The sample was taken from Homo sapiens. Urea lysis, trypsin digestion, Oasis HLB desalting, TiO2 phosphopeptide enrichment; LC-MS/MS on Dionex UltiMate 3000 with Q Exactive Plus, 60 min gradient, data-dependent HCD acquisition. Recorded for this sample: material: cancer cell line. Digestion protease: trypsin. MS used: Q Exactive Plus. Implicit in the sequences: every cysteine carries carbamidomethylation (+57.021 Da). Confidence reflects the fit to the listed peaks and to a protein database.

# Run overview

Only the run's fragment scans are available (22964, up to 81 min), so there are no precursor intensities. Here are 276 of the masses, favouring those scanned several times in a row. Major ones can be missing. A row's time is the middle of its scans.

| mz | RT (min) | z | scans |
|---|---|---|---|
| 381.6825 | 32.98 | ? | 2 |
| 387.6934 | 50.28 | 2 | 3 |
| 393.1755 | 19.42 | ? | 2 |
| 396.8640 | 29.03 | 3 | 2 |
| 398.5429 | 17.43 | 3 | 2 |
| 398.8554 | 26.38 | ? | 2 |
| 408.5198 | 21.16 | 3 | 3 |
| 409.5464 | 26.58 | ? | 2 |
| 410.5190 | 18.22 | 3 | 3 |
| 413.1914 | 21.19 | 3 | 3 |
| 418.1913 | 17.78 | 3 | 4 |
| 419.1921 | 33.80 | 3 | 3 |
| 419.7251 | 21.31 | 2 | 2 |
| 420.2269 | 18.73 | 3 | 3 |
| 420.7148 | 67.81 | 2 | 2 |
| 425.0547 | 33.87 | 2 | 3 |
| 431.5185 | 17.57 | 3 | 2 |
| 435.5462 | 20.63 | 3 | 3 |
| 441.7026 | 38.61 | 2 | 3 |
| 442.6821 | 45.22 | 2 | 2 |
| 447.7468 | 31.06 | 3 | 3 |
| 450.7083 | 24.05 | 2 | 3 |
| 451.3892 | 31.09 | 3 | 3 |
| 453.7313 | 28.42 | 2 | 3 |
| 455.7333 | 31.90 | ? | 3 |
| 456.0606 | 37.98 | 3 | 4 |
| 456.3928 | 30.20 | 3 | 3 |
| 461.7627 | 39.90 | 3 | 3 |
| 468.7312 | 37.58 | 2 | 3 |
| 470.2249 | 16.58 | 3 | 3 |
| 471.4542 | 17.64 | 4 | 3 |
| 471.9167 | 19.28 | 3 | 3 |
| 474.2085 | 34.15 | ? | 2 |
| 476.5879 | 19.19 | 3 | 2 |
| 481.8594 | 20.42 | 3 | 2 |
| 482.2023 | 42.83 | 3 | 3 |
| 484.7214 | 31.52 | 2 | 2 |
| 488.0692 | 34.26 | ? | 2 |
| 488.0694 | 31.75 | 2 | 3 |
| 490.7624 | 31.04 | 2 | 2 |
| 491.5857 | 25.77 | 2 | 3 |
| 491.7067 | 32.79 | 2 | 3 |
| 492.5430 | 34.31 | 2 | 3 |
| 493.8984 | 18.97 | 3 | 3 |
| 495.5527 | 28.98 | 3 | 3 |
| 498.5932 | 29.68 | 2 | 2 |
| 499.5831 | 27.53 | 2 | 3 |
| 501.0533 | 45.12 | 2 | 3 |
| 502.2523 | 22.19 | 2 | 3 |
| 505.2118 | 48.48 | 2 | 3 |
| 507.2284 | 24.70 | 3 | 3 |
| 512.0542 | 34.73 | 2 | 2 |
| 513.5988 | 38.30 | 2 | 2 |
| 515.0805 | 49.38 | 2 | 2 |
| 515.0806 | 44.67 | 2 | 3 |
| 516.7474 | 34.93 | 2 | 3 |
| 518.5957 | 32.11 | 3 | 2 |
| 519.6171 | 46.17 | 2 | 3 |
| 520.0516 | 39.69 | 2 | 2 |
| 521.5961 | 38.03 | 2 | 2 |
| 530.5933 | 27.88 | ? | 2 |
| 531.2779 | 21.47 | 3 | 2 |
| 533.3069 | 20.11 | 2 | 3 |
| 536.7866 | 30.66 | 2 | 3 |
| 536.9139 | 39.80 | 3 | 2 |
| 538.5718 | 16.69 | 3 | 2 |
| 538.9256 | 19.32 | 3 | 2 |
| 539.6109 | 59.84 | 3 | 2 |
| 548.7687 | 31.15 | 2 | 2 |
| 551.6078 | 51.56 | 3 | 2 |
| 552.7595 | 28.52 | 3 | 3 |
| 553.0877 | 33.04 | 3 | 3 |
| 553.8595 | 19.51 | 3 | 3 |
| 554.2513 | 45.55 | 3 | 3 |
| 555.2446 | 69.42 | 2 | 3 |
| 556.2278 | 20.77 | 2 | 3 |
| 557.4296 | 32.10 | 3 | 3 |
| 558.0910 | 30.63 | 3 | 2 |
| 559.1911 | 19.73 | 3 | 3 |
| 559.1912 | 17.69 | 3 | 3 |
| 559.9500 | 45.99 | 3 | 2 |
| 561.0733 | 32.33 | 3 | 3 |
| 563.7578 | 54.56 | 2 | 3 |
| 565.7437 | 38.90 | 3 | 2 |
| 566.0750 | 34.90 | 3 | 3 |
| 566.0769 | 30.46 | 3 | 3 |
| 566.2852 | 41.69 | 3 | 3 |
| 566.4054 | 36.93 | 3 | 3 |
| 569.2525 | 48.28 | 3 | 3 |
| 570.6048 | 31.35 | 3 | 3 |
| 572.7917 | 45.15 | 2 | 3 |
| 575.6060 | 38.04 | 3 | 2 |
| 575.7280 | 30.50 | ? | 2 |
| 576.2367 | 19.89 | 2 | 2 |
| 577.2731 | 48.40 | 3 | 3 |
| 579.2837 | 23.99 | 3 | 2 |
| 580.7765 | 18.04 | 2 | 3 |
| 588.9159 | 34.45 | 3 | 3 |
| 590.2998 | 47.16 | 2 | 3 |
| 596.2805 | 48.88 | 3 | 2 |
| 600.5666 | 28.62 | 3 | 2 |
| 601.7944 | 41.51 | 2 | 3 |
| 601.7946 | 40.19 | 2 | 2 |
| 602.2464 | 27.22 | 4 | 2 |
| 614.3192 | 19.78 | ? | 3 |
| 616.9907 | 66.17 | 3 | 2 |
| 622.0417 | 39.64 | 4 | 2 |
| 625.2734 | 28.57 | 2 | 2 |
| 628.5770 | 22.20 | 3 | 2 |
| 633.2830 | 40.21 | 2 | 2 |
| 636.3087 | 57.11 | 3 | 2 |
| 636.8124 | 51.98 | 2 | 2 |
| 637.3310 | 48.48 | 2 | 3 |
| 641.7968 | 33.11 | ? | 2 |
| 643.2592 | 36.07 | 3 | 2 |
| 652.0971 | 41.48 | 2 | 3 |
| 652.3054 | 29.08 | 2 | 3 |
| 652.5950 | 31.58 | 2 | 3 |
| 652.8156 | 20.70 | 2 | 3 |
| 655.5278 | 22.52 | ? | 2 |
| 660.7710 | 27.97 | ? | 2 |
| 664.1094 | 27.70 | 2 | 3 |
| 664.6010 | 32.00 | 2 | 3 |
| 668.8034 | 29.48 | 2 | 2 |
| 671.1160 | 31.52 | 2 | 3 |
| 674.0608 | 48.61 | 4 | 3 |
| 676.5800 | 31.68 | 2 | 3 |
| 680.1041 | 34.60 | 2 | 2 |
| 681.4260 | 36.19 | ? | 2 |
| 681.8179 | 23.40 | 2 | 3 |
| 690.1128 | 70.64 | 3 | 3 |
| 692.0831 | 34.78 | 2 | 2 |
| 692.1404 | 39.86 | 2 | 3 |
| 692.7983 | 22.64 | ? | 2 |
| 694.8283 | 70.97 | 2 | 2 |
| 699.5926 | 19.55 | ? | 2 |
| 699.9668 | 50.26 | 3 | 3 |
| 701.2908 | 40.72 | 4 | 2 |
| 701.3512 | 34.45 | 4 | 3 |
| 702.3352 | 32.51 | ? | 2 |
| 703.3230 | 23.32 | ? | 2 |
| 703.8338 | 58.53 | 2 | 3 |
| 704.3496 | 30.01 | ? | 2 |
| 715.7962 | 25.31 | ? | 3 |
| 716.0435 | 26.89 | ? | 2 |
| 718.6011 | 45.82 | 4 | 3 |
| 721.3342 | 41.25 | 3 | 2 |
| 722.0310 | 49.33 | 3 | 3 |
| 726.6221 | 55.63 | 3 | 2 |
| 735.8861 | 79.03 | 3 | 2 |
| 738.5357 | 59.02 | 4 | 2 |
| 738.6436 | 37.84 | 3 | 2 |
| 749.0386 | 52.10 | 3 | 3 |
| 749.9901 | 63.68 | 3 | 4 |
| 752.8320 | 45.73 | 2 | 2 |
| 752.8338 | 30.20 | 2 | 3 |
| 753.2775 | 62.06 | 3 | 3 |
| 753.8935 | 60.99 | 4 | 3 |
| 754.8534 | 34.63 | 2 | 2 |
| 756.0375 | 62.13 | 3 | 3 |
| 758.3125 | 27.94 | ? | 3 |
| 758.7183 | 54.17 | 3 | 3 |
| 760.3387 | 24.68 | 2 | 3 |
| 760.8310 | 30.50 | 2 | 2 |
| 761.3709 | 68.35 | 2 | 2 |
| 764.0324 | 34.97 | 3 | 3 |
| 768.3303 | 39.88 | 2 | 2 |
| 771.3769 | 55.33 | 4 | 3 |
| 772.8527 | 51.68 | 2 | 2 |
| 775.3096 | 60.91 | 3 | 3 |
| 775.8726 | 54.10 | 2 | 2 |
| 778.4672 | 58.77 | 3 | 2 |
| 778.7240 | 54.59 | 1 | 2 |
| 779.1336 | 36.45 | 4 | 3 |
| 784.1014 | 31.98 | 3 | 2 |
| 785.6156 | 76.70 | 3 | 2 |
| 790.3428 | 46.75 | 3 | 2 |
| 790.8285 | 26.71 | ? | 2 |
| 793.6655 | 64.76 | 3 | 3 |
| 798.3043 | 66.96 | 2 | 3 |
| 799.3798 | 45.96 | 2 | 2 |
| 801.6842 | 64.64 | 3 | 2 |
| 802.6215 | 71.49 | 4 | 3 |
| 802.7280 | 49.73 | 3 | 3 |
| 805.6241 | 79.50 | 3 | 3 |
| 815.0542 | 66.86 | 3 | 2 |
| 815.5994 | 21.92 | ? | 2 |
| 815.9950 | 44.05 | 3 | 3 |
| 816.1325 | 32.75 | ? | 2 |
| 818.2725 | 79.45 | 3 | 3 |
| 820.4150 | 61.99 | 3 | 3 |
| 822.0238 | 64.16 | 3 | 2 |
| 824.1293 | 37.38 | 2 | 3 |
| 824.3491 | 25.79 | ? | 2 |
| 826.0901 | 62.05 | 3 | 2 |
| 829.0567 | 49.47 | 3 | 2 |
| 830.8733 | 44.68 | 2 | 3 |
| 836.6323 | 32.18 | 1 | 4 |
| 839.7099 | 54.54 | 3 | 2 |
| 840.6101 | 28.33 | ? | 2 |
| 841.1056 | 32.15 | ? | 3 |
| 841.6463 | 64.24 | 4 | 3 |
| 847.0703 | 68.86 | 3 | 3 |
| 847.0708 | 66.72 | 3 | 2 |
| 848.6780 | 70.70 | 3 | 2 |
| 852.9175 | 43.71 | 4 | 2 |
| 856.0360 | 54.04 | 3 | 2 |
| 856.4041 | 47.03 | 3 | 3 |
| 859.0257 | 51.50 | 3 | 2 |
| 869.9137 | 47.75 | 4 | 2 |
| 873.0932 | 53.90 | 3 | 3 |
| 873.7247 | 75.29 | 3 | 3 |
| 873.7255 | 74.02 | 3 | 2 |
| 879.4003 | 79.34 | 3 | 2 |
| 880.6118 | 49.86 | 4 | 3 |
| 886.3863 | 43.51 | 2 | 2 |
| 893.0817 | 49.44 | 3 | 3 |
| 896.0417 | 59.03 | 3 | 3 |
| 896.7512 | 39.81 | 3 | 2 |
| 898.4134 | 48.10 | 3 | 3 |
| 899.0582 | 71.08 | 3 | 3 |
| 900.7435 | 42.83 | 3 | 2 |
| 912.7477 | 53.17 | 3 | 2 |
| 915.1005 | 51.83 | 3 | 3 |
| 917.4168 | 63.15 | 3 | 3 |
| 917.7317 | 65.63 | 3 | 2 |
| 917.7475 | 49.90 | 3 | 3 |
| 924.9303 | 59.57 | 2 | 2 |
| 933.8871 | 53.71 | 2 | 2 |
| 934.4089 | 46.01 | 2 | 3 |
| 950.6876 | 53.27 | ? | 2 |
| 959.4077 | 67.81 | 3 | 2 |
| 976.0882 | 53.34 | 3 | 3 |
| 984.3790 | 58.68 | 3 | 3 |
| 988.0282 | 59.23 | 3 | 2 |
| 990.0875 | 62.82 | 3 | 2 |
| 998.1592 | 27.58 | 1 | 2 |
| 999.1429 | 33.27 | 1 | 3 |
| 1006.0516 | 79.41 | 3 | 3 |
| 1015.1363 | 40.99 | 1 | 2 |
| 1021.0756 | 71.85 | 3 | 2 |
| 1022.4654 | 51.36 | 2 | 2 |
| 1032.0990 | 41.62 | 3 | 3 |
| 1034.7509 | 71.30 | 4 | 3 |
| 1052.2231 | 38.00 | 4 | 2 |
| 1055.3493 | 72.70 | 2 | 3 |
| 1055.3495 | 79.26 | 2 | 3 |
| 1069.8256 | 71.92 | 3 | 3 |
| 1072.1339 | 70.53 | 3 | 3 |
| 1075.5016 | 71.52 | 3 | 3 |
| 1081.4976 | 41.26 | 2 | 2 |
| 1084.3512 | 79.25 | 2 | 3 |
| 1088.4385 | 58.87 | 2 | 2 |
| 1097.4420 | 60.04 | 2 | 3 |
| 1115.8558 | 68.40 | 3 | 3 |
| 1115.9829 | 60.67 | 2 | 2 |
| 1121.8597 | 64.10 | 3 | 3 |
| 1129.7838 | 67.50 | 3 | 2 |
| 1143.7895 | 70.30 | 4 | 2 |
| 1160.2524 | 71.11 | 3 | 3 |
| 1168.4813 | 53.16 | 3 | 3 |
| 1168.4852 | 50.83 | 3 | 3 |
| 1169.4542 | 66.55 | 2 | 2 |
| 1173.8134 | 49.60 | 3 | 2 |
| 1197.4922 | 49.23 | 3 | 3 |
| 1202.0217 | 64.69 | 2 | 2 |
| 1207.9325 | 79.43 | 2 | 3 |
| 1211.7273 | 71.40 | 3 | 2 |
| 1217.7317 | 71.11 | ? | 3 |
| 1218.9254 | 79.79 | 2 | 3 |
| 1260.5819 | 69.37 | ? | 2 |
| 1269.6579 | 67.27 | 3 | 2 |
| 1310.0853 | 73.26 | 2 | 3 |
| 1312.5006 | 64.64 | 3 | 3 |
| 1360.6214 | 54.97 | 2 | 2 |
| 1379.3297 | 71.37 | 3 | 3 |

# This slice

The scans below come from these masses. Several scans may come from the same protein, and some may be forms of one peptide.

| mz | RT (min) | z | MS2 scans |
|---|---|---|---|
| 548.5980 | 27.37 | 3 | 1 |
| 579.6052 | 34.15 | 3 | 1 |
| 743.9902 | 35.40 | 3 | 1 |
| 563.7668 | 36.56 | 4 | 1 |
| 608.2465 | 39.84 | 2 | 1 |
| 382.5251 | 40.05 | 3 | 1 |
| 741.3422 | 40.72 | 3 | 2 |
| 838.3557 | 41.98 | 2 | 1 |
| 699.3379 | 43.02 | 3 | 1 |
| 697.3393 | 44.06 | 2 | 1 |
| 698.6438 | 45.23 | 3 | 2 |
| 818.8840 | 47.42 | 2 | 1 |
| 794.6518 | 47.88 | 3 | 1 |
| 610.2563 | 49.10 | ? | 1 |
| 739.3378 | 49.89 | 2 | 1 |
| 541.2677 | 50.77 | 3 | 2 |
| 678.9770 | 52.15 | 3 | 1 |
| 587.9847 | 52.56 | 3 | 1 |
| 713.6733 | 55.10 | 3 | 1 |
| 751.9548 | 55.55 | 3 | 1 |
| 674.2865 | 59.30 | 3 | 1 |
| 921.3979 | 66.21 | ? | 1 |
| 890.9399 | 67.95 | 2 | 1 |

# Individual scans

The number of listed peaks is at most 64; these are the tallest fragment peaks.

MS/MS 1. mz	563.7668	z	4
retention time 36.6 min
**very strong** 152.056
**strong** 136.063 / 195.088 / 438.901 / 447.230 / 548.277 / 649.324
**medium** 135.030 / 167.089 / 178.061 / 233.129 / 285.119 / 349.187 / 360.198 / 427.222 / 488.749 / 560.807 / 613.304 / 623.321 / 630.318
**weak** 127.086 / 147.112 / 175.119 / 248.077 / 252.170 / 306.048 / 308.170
First choice: GHLSRPEAQSLS(ph)PYTTSANR 0.70; else GHLSRPEAQS(ph)LSPYTTSANR 0.15
Too few site-determining ions to place the modification firmly.
Source protein: Metastasis-associated protein MTA2 (MTA2, O94776)
What each peak is, assuming the first: 548.28 (y5), 649.32 (y6), 447.23 (y4), 195.09 (b2), 623.32 (b12-98^2), 488.75 (b9^2), 360.20 (y3), 308.17 (b3), 175.12 (y1)

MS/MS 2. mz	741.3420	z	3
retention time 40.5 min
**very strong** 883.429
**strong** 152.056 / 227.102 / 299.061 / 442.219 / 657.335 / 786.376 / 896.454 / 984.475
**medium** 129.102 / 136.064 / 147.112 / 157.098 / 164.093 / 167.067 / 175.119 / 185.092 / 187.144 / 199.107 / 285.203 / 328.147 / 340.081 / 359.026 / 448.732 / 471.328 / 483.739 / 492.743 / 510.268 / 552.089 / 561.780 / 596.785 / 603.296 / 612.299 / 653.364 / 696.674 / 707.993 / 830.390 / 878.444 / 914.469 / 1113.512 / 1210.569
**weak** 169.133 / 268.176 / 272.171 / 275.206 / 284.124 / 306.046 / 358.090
First choice: KRPTSTSSS(ph)PETPEFSTFR 0.40; else KRPTS(ph)TSSSPETPEFSTFR 0.15; else KRPTSTS(ph)SSPETPEFSTFR 0.15; else KRPTSTSS(ph)SPETPEFSTFR 0.10
Too few site-determining ions to place the modification firmly.
Source protein: Protein HIDE1 (HIDE1, A8MVS5), if the peptide is right
What each peak is, assuming the first: 883.43 (y7), 442.22 (y7^2), 657.34 (y5), 984.48 (y8), 227.10 (internal PE), 786.38 (y6), 1113.51 (y9), 199.11 (internal PT), 328.15 (internal PET), 1210.57 (y10), 914.47 (b9-98), 510.27 (y4), 175.12 (y1), 483.74 (y8-18^2), 596.79 (y10-18^2), 285.20 (b2), 492.74 (y8^2), 268.18 (b2-17)

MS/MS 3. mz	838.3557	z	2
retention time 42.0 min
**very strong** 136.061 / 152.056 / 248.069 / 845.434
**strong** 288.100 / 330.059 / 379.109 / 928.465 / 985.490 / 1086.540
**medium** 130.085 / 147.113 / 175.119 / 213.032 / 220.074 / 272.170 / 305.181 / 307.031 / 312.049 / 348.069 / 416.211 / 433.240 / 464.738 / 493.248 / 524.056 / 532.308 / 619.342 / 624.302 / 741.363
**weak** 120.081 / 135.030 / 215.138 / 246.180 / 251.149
First choice: SCMLTGT(ph)PESVQSAK 0.99
Source protein: Far upstream element-binding protein 1 (FUBP1, Q96AE4)
What each peak is: 248.07 (b2), 845.43 (y8), 379.11 (b3), 985.49 (y10-98), 1086.54 (y11-98), 928.47 (y9-98), 619.34 (y6), 305.18 (y3), 433.24 (y4), 147.11 (y1), 416.21 (y4-17), 130.09 (y1-17), 532.31 (y5), 493.25 (y10-98^2), 464.74 (y9-98^2), 220.07 (a2), 215.14 (internal LT)

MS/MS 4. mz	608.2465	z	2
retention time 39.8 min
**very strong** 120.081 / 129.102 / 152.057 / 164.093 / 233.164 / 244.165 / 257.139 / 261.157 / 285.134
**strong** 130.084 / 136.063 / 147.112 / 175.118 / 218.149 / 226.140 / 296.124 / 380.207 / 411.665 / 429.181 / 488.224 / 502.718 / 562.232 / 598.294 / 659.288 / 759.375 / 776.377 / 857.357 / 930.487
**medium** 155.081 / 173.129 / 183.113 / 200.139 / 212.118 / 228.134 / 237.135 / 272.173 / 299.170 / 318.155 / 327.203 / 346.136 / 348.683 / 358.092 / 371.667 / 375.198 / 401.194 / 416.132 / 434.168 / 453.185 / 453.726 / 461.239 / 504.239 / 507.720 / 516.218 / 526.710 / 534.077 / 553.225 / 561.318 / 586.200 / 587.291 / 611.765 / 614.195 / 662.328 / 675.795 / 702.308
First choice: LFDT(ph)PHT(ph)PK 0.99
Source protein: Wee1-like protein kinase (WEE1, P30291)
What each peak is: 120.08 (immonium F), 129.10 (y1-18), 233.16 (a2), 244.17 (y2), 261.16 (b2), 147.11 (y1), 562.23 (y4), 659.29 (y5), 857.36 (y7-98), 130.08 (y1-17), 429.18 (y7-98^2), 502.72 (y8-98^2), 327.20 (y3-98), 371.67 (y6-98^2), 416.13 (internal T(ph)PH), 561.32 (y5-98)
Probable co-eluting peptide: HFLEAIENNK/2 at m/z 607.81, with 285.13 (b2), 375.20 (y3), 504.24 (y4), 598.29 (b5), 930.49 (y8)

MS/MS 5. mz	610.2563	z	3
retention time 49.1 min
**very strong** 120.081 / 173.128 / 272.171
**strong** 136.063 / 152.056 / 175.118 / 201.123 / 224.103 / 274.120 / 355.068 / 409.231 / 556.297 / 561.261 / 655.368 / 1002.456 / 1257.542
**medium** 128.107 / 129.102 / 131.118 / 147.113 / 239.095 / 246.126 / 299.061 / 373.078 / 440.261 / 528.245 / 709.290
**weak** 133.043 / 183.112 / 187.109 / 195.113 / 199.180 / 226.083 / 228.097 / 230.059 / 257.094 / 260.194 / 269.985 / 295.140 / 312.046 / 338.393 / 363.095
First choice: SILCSDS(ph)DSEVFHPR 0.60; else SILCSDSDS(ph)EVFHPR 0.35
Too few site-determining ions to place the modification firmly.
Source protein: Uncharacterized protein KIAA0232 (KIAA0232, Q92628)
What each peak is, assuming the first: 173.13 (a2), 120.08 (immonium F), 272.17 (y2), 556.30 (y4), 201.12 (b2), 561.26 (b5), 409.23 (y3), 655.37 (y5), 175.12 (y1), 1257.54 (y11-98), 274.12 (internal LC), 528.25 (y9-98^2), 709.29 (y12-98^2), 246.13 (internal LC-28), 133.04 (immonium C(cam)), 183.11 (b2-18), 363.10 (internal CSD)

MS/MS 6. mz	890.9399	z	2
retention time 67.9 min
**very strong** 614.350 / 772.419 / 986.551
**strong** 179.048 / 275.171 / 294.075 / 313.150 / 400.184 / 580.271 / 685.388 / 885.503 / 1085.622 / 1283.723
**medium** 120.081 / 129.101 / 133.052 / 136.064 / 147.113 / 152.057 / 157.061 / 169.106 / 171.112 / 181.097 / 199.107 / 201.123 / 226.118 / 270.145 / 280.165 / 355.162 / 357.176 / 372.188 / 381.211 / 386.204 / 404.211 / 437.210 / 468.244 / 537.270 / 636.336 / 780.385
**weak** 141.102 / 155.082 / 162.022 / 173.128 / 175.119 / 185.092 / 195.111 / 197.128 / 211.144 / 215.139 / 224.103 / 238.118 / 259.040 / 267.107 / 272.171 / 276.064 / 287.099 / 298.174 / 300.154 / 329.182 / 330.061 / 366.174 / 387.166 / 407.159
First choice: unknown

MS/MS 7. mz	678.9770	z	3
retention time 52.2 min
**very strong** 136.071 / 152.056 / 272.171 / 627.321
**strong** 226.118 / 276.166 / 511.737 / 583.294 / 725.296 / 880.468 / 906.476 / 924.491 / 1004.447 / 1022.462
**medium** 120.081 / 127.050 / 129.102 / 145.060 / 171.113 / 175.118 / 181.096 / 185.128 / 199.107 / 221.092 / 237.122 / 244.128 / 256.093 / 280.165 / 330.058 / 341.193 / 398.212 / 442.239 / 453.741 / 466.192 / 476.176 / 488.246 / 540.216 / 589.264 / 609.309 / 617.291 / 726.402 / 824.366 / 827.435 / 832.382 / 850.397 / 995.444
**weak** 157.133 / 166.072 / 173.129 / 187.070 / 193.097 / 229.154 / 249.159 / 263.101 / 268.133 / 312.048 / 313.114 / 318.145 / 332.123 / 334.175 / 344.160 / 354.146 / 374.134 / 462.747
First choice: GSEGYLAATYPTVGQTS(ph)PR 0.98
Source protein: Neurofibromin (NF1, P21359)
What each peak is: 272.17 (y2), 627.32 (y6-98), 725.30 (y6), 1022.46 (y9), 924.49 (y9-98), 511.74 (y9^2), 226.12 (internal AAT-18), 1004.45 (y9-18), 199.11 (internal PT), 824.37 (y7), 244.13 (internal AAT), 827.44 (y8-98), 181.10 (internal PT-18), 175.12 (y1), 256.09 (b3-18), 171.11 (internal PT-28), 476.18 (b5-18), 442.24 (y4-98), 145.06 (b2), 589.26 (b6-18), 185.13 (internal LA), 540.22 (y4), 127.05 (b2-18), 341.19 (y3-98), 221.09 (internal GY), 832.38 (b9-18), 995.44 (b10-18), 850.40 (b9), 334.18 (internal GYL), 462.75 (y9-98^2), 187.07 (internal EG), 313.11 (b4-18), 193.10 (internal GY-28), 354.15 (y6-18^2), 157.13 (internal LA-28)

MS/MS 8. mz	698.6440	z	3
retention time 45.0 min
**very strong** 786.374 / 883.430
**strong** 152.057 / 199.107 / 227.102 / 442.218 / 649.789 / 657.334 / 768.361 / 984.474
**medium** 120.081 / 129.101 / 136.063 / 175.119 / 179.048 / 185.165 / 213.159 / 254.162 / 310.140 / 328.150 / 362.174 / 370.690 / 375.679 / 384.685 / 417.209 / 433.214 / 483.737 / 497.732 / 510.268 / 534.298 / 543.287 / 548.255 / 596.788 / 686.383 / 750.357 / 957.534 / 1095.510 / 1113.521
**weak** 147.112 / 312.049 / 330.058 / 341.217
First choice: RPTSTSSS(ph)PETPEFSTFR 0.60; else RPTSTSS(ph)SPETPEFSTFR 0.20; else RPTSTS(ph)SSPETPEFSTFR 0.10
Too few site-determining ions to place the modification firmly.
Source protein: Protein HIDE1 (HIDE1, A8MVS5)
What each peak is, assuming the first: 883.43 (y7), 786.37 (y6), 657.33 (y5), 768.36 (y6-18), 442.22 (y7^2), 227.10 (internal PE), 984.47 (y8), 199.11 (internal PT), 510.27 (y4), 1095.51 (y9-18), 1113.52 (y9), 328.15 (internal PET), 543.29 (b5), 483.74 (y8-18^2), 384.69 (y6-18^2), 254.16 (b2), 310.14 (internal PET-18), 175.12 (y1), 433.21 (y7-18^2), 596.79 (y10-18^2), 548.26 (y9-18^2), 120.08 (immonium F)

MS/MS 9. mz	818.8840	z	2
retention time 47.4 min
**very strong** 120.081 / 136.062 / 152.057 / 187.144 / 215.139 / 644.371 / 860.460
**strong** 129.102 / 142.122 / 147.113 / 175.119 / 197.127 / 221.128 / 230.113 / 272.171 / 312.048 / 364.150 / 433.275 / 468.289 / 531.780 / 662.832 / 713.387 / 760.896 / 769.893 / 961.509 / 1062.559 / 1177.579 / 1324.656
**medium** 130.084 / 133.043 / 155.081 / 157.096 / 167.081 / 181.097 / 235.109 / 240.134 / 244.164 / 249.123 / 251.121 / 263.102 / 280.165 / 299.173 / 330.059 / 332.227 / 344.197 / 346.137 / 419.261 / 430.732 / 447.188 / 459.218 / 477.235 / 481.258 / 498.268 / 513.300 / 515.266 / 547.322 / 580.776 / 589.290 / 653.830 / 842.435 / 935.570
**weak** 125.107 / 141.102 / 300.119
First choice: LTFDTTFS(ph)PNTGKK 0.99
Source protein: Non-selective voltage-gated ion channel VDAC2 (VDAC2, P45880)
What each peak is: 644.37 (y6), 120.08 (immonium F), 860.46 (y8-98), 215.14 (b2), 187.14 (a2), 1177.58 (y11-98), 961.51 (y9-98), 129.10 (y1-18), 1062.56 (y10-98), 364.15 (internal TFD), 713.39 (y7-98), 197.13 (b2-18), 1324.66 (y12-98), 662.83 (y12-98^2), 769.89 (precursor-98^2), 147.11 (y1), 531.78 (y10-98^2), 221.13 (internal TF-28), 433.28 (y4), 344.20 (b3-18), 263.10 (internal FD), 249.12 (internal TF), 130.08 (y1-17), 580.78 (y10^2), 589.29 (y11-98^2), 332.23 (y3), 498.27 (internal PNTGK), 477.24 (b4), 346.14 (internal TFD-18), 547.32 (y5), 459.22 (b4-18), 481.26 (y9-98^2), 430.73 (y8-98^2), 235.11 (internal FD-28)

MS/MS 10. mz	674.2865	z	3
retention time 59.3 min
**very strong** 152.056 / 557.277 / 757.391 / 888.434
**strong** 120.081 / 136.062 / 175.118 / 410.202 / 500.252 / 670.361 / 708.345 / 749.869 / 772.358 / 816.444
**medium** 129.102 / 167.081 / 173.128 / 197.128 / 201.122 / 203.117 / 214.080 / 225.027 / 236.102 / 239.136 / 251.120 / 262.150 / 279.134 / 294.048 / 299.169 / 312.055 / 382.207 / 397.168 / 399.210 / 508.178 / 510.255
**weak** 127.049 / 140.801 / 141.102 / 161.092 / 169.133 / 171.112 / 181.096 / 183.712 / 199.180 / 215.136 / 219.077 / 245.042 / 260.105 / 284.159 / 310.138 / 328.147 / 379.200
First choice: S(ph)GSLT(ph)PTESIMSLGTHSR 0.85; else SGS(ph)LT(ph)PTESIMSLGTHSR 0.10
Too few site-determining ions to place the modification firmly.
Source protein: Trafficking kinesin-binding protein 1 (TRAK1, Q9UPV9)
What each peak is, assuming the first: 557.28 (y5), 888.43 (y8), 757.39 (y7), 749.87 (y14-98^2), 670.36 (y6), 175.12 (y1), 500.25 (y4), 708.35 (y13^2), 312.06 (b3), 173.13 (internal SL-28), 214.08 (b3-98), 201.12 (internal SL), 399.21 (y3), 508.18 (b5-98), 294.05 (b3-18), 262.15 (y2), 225.03 (b2), 328.15 (internal PTE), 310.14 (internal PTE-18), 171.11 (internal LG), 379.20 (y7^2), 219.08 (internal MS), 127.05 (b2-98)

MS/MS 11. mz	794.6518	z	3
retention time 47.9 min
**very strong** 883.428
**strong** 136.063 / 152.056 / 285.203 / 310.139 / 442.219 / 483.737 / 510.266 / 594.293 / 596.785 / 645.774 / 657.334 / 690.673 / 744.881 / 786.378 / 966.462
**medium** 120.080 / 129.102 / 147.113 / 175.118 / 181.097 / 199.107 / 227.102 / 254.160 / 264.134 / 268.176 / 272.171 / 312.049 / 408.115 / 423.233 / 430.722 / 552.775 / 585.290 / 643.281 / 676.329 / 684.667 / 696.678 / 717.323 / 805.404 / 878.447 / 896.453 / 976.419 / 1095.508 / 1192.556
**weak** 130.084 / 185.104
First choice: KRPTS(ph)TSSS(ph)PET(ph)PEFSTFR 0.20; else KRPTSTS(ph)SS(ph)PET(ph)PEFSTFR 0.20; else KRPTSTSS(ph)S(ph)PET(ph)PEFSTFR 0.15; else KRPTST(ph)SSS(ph)PET(ph)PEFSTFR 0.10
Too few site-determining ions to place the modification firmly.
Source protein: Protein HIDE1 (HIDE1, A8MVS5), if the peptide is right
What each peak is, assuming the first: 883.43 (y7), 483.74 (y8-98^2), 966.46 (y8-98), 657.33 (y5), 596.79 (y10-98^2), 442.22 (y7^2), 786.38 (y6), 645.77 (y10^2), 510.27 (y4), 285.20 (b2), 1192.56 (y10-98), 1095.51 (y9-98), 227.10 (internal PE), 268.18 (b2-17), 175.12 (y1), 120.08 (immonium F), 199.11 (internal PT), 423.23 (y3), 408.12 (internal PET(ph)), 254.16 (internal RP), 181.10 (internal PT-18)

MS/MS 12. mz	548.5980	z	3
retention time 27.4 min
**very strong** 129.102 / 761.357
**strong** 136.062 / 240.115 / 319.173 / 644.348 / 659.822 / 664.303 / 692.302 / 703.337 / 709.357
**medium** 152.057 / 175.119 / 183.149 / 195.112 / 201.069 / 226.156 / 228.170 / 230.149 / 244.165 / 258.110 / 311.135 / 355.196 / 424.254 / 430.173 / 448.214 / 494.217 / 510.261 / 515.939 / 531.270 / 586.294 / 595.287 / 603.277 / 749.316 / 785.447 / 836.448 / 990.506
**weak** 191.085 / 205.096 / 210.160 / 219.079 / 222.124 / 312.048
First choice: KVEQATKPS(ph)FESGR 0.99
Source protein: RNA-binding motif protein, X chromosome (RBMX, P38159)
What each peak is: 761.36 (y7-98), 659.82 (y12-98^2), 709.36 (y13-98^2), 664.30 (y6-98), 319.17 (y3), 515.94 (precursor-98^3), 595.29 (y5), 430.17 (y7^2), 785.45 (b7), 990.51 (y9-98), 226.16 (internal KP), 230.15 (internal TK), 448.21 (y4), 258.11 (internal EQ), 531.27 (y10-98^2), 175.12 (y1), 228.17 (b2), 494.22 (y8^2), 210.16 (b2-18)

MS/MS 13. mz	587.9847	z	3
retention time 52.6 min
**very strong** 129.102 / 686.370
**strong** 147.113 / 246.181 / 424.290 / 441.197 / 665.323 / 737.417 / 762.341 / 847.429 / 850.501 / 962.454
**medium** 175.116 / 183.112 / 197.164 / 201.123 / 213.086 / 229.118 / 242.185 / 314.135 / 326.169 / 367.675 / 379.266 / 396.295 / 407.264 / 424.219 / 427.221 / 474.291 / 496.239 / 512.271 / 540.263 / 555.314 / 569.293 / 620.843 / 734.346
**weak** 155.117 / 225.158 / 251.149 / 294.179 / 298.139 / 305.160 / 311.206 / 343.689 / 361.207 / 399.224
First choice: KLS(ph)LPTDLKPDLDVK 0.98
Source protein: Syntaxin-binding protein 5 (STXBP5, Q5T5C0)
What each peak is: 129.10 (y1-18), 686.37 (y6), 246.18 (y2), 441.20 (internal PDLD), 147.11 (y1), 737.42 (b7-98), 850.50 (b8-98), 424.29 (b4-98), 474.29 (y4), 242.19 (b2), 314.14 (internal PTD), 620.84 (y11^2), 555.31 (internal PTDLK), 540.26 (internal PDLDV), 326.17 (internal PDL), 343.69 (y6^2), 399.22 (y7-17^2), 311.21 (b3-98), 361.21 (y3), 225.16 (b2-17)

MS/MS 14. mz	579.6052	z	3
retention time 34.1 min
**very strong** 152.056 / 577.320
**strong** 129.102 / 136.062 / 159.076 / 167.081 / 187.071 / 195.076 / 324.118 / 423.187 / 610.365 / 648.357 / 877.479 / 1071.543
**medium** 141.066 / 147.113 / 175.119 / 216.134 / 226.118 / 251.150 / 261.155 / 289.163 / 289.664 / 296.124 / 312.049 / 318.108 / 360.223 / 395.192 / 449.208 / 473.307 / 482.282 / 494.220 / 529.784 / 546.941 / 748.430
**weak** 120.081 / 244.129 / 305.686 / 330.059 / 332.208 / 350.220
First choice: GEAS(ph)KSQEMVHLVNK 0.50; else GEASKS(ph)QEMVHLVNK 0.40
Too few site-determining ions to place the modification firmly.
Source protein: CD44 antigen (CD44, P16070)
What each peak is, assuming the first: 129.10 (y1-18), 159.08 (a2), 610.37 (y5), 187.07 (b2), 546.94 (precursor-98^3), 147.11 (y1), 261.16 (y2), 360.22 (y3), 473.31 (y4), 305.69 (y5^2), 244.13 (y2-17)

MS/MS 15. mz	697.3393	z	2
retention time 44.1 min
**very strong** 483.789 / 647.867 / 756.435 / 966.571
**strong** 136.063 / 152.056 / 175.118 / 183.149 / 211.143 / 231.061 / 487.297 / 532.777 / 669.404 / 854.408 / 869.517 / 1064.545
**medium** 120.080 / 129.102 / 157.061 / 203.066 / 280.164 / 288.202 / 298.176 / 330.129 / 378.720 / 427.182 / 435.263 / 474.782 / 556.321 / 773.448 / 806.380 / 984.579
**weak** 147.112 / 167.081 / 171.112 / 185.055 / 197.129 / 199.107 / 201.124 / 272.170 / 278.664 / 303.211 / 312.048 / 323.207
First choice: DDVPLSLS(ph)PSKR 0.99
Source protein: Leucine-rich repeat and WD repeat-containing protein 1 (LRWD1, Q9UFC0)
What each peak is: 483.79 (y9-98^2), 966.57 (y9-98), 756.44 (y7-98), 532.78 (y9^2), 183.15 (internal PL-28), 487.30 (y4), 231.06 (b2), 869.52 (y8-98), 175.12 (y1), 854.41 (y7), 211.14 (internal PL), 1064.55 (y9), 669.40 (y6-98), 556.32 (y5-98), 203.07 (a2), 298.18 (internal PLS), 378.72 (y7-98^2), 330.13 (b3), 435.26 (y8-98^2), 427.18 (b4), 280.16 (internal PLS-18), 303.21 (y2), 197.13 (internal VP), 201.12 (internal LS)

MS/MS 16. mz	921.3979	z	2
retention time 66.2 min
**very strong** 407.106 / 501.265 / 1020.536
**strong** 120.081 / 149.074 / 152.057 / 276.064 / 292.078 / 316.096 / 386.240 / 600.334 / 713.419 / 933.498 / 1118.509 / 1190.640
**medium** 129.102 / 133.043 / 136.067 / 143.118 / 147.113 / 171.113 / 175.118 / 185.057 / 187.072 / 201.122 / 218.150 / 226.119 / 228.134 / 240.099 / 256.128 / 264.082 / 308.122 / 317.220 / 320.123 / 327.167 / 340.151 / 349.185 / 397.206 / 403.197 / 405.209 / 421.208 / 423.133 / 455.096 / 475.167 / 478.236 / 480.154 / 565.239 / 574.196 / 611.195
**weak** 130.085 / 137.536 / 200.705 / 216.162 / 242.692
First choice: MCDFGISGYLVDS(ph)VAK 0.99
Source protein: Dual specificity mitogen-activated protein kinase kinase 6 (MAP2K6, P52564) (or a close relative)
What each peak is: 1020.54 (y10-98), 407.11 (b3), 501.27 (y5-98), 1190.64 (y12-98), 276.06 (internal CD), 292.08 (b2), 1118.51 (y10), 600.33 (y6-98), 933.50 (y9-98), 713.42 (y7-98), 386.24 (y4-98), 120.08 (immonium F), 264.08 (a2), 320.12 (internal DFG), 423.13 (internal CDF), 129.10 (y1-18), 611.20 (b5), 133.04 (immonium C(cam)), 218.15 (y2), 480.15 (internal CDFG), 317.22 (y3), 421.21 (internal ISGY), 143.12 (internal GI-28), 201.12 (y2-17), 171.11 (internal GI), 308.12 (internal SGY), 147.11 (y1), 130.09 (y1-17)

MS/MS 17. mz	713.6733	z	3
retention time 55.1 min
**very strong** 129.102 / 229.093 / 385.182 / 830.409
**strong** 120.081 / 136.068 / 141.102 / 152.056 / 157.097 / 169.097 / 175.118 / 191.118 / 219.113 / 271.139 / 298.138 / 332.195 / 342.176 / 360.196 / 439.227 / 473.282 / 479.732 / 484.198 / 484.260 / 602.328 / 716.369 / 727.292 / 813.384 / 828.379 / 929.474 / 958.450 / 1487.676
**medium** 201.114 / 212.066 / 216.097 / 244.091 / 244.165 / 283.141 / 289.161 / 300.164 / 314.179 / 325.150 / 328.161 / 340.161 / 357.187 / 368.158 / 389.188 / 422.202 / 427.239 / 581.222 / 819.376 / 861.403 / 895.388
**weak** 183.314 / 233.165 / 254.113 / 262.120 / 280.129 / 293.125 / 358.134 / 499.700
First choice: (carb)-INNVPAEGENEVNNELANR 0.85
Source protein: CYFIP-related Rac1 interactor B (CYRIB, Q9NUQ9)
What each peak is: 830.41 (y7), 129.10 (a1), 229.09 (internal NN), 385.18 (b3), 929.47 (y8), 473.28 (y4), 169.10 (internal PA), 157.10 (b1), 828.38 (y15^2), 298.14 (internal PAE), 360.20 (y3), 175.12 (y1), 813.38 (y7-17), 716.37 (y6), 141.10 (internal PA-28), 271.14 (b2), 1487.68 (y13), 602.33 (y5), 819.38 (y15-18^2), 368.16 (b3-17), 328.16 (internal NNV), 289.16 (y2), 244.09 (internal EN), 216.10 (internal EN-28), 357.19 (a3), 280.13 (internal PAE-18), 358.13 (internal NNE), 254.11 (b2-17)

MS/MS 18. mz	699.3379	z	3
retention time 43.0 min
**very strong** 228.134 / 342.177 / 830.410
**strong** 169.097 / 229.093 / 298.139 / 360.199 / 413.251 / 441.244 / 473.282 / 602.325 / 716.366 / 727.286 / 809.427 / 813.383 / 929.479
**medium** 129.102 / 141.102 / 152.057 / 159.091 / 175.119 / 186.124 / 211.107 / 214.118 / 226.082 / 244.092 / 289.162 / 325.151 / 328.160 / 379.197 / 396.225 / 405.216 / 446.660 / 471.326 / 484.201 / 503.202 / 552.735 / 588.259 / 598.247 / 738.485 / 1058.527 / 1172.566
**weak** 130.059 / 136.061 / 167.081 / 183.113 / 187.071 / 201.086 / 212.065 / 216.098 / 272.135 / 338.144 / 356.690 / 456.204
Relative to scan 17, this peptide measures about 43.01 Da lighter. The peaks in common include scan 17's y1, y2, y3, y4, y5, y6, y7 and y8. Shifted by that mass: scan 17's b2 to 228.13, b3 to 342.18.
First choice: INNVPAEGENEVNNELANR 0.99
Source protein: CYFIP-related Rac1 interactor B (CYRIB, Q9NUQ9)
What each peak is: 830.41 (y7), 342.18 (b3), 228.13 (b2), 929.48 (y8), 473.28 (y4), 360.20 (y3), 716.37 (y6), 813.38 (y7-17), 413.25 (a4), 602.33 (y5), 441.24 (b4), 169.10 (internal PA), 229.09 (internal NN), 298.14 (internal PAE), 175.12 (y1), 484.20 (internal PAEGE), 1172.57 (y10), 141.10 (internal PA-28), 1058.53 (y9), 289.16 (y2), 328.16 (internal NNV), 244.09 (internal EN), 186.12 (internal NV-28), 598.25 (internal PAEGEN), 325.15 (b3-17), 226.08 (internal EN-18), 211.11 (b2-17), 214.12 (internal NV), 272.14 (y2-17), 187.07 (internal EG), 216.10 (internal EN-28), 201.09 (internal AE)

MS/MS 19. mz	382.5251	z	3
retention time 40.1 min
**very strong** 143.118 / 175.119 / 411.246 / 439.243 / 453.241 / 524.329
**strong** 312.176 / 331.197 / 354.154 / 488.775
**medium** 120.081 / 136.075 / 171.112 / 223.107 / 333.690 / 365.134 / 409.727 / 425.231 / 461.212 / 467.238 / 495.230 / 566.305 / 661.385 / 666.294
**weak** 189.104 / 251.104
First choice: AVS(ph)FHLVHR 0.99
Source protein: Protein LTV1 homolog (LTV1, Q96GA3)
What each peak is: 439.24 (y7-98^2), 524.33 (y4), 143.12 (a2), 175.12 (y1), 411.25 (y3), 488.78 (y8-98^2), 331.20 (y5^2), 312.18 (y2), 661.39 (y5), 120.08 (immonium F), 171.11 (b2)

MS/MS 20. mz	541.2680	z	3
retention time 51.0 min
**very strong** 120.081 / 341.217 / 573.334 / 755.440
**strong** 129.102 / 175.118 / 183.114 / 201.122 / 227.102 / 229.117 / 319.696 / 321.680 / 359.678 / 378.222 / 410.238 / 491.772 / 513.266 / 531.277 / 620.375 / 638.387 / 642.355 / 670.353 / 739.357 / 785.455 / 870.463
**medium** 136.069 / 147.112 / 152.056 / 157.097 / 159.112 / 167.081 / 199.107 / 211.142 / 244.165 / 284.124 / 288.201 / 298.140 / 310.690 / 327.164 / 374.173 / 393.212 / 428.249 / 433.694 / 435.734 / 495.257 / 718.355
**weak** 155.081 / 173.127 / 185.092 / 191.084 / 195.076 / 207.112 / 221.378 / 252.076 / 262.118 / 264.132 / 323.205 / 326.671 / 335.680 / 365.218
First choice: SKES(ph)VPEFPLSPPK 0.75; else S(ph)KESVPEFPLSPPK 0.20
Too few site-determining ions to place the modification firmly.
Source protein: Stathmin (STMN1, P16949)
What each peak is, assuming the first: 120.08 (immonium F), 341.22 (y3), 513.27 (b5-98), 638.39 (y6), 227.10 (internal PE), 739.36 (b7-98), 319.70 (y6^2), 620.38 (y6-18), 183.11 (internal LS-18), 129.10 (y1-18), 201.12 (internal LS), 785.46 (y7), 410.24 (y4-18), 147.11 (y1), 428.25 (y4), 327.16 (b3-18), 244.17 (y2), 199.11 (b2-17), 374.17 (internal PEF), 157.10 (internal SP-28), 310.69 (y6-18^2), 167.08 (internal SP-18), 211.14 (internal PL), 323.21 (y3-18), 185.09 (internal SP), 173.13 (internal LS-28)

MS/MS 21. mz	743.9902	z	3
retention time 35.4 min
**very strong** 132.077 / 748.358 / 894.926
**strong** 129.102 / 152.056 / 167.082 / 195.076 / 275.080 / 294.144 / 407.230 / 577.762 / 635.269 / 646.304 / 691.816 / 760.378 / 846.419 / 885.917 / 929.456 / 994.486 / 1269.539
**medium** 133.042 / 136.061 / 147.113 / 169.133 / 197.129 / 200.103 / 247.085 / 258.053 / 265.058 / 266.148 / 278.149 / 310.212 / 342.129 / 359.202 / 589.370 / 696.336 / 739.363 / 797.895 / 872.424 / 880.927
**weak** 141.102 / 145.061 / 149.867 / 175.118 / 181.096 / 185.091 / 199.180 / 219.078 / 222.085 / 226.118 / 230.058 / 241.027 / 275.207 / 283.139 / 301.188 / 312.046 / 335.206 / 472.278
First choice: NCPS(ph)PVLIDCPHPNCNKK 0.99
Source protein: Zinc finger protein 609 (ZNF609, O15014)
What each peak is: 748.36 (y12^2), 760.38 (y6), 275.08 (b2), 846.42 (y14^2), 691.82 (y11^2), 929.46 (y16-98^2), 635.27 (y10^2), 1269.54 (y10), 994.49 (y8), 129.10 (y1-18), 577.76 (y9^2), 797.90 (y13^2), 247.09 (a2), 265.06 (internal PS(ph)), 258.05 (b2-17), 147.11 (y1), 197.13 (internal PV), 880.93 (y15-98^2), 133.04 (immonium C(cam)), 310.21 (internal PVL), 169.13 (internal PV-28), 275.21 (y2)

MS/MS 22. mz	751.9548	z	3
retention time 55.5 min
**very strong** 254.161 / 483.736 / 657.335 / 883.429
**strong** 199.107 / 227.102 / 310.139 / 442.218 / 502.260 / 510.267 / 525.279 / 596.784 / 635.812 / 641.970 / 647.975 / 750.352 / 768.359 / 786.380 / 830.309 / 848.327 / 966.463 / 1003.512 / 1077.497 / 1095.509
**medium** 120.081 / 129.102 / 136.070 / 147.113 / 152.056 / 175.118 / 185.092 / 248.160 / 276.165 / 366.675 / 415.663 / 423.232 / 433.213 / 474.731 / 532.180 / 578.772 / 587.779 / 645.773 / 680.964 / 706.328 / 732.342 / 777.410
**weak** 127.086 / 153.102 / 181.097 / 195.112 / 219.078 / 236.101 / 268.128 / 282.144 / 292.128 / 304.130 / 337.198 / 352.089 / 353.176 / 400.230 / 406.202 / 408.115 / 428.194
First choice: RPTS(ph)TSSS(ph)PET(ph)PEFSTFR 0.25; else RPT(ph)STSSS(ph)PET(ph)PEFSTFR 0.20; else RPTSTS(ph)SS(ph)PET(ph)PEFSTFR 0.10; else RPTST(ph)SSS(ph)PET(ph)PEFSTFR 0.10
Too few site-determining ions to place the modification firmly.
Source protein: Protein HIDE1 (HIDE1, A8MVS5), if the peptide is right
What each peak is, assuming the first: 883.43 (y7), 657.34 (y5), 483.74 (y8-98^2), 254.16 (b2), 442.22 (y7^2), 966.46 (y8-98), 786.38 (y6), 596.78 (y10-98^2), 510.27 (y4), 227.10 (internal PE), 199.11 (internal PT), 1095.51 (y9-98), 525.28 (b5-98), 768.36 (y6-18), 175.12 (y1), 645.77 (y10^2), 433.21 (y7-18^2), 120.08 (immonium F), 423.23 (y3), 352.09 (internal SS(ph)P), 408.12 (internal PET(ph)), 337.20 (b3-18), 181.10 (internal PT-18)

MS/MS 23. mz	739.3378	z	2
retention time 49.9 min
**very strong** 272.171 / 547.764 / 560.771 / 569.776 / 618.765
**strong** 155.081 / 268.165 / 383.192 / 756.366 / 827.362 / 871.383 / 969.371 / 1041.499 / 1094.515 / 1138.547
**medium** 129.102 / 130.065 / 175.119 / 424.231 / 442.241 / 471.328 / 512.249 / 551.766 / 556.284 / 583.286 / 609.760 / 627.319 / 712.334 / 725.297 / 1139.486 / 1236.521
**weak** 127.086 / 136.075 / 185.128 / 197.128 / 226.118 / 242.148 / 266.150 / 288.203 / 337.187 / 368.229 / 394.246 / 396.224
First choice: AGIPGLDEANTS(ph)PR 0.95
Source protein: Dedicator of cytokinesis protein 2 (DOCK2, Q92608)
What each peak is: 272.17 (y2), 618.77 (y11^2), 569.78 (y11-98^2), 383.19 (internal PGLD), 155.08 (internal PG), 1138.55 (y11-98), 871.38 (y8-98), 268.17 (internal GIP), 756.37 (y7-98), 1041.50 (y10-98), 969.37 (y8), 627.32 (y6-98), 1236.52 (y11), 725.30 (y6), 175.12 (y1), 556.28 (y5-98), 442.24 (y4-98), 609.76 (y11-18^2), 242.15 (b3), 396.22 (b5), 127.09 (internal PG-28), 368.23 (a5)

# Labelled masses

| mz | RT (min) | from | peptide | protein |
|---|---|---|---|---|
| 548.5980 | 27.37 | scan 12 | KVEQATKPS(ph)FESGR | RBMX |
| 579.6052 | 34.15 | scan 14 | GEAS(ph)KSQEMVHLVNK (site uncertain) | CD44 |
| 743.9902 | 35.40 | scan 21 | NCPS(ph)PVLIDCPHPNCNKK | ZNF609 |
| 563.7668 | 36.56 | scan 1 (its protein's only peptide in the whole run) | GHLSRPEAQSLS(ph)PYTTSANR (site uncertain) | MTA2 (rests on one peptide) |
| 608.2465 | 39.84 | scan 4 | LFDT(ph)PHT(ph)PK | WEE1 |
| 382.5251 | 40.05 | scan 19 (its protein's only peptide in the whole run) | AVS(ph)FHLVHR | LTV1 (rests on one peptide) |
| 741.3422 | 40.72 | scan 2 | KRPTSTSSS(ph)PETPEFSTFR (only a guess) | HIDE1, if the peptide is right |
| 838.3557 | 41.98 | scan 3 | SCMLTGT(ph)PESVQSAK | FUBP1 |
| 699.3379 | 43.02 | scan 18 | INNVPAEGENEVNNELANR | CYRIB |
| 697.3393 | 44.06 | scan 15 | DDVPLSLS(ph)PSKR | LRWD1 |
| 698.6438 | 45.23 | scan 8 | RPTSTSSS(ph)PETPEFSTFR (site uncertain) | HIDE1 |
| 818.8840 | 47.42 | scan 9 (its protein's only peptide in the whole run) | LTFDTTFS(ph)PNTGKK | VDAC2 (rests on one peptide) |
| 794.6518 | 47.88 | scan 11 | KRPTS(ph)TSSS(ph)PET(ph)PEFSTFR (only a guess) | HIDE1, if the peptide is right |
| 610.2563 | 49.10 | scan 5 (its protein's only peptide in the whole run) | SILCSDS(ph)DSEVFHPR (site uncertain) | KIAA0232 (rests on one peptide) |
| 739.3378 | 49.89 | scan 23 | AGIPGLDEANTS(ph)PR | DOCK2 |
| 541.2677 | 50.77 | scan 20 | SKES(ph)VPEFPLSPPK (site uncertain) | STMN1 |
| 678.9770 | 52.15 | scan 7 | GSEGYLAATYPTVGQTS(ph)PR | NF1 |
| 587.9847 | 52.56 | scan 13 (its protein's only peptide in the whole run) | KLS(ph)LPTDLKPDLDVK | STXBP5 (rests on one peptide) |
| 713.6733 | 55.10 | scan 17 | (carb)-INNVPAEGENEVNNELANR | CYRIB |
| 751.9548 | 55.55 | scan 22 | RPTS(ph)TSSS(ph)PET(ph)PEFSTFR (only a guess) | HIDE1, if the peptide is right |
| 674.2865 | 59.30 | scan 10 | S(ph)GSLT(ph)PTESIMSLGTHSR (site uncertain) | TRAK1 |
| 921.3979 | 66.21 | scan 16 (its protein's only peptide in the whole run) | MCDFGISGYLVDS(ph)VAK | MAP2K6 (or a close relative) (rests on one peptide) |
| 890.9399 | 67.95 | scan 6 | unknown | - |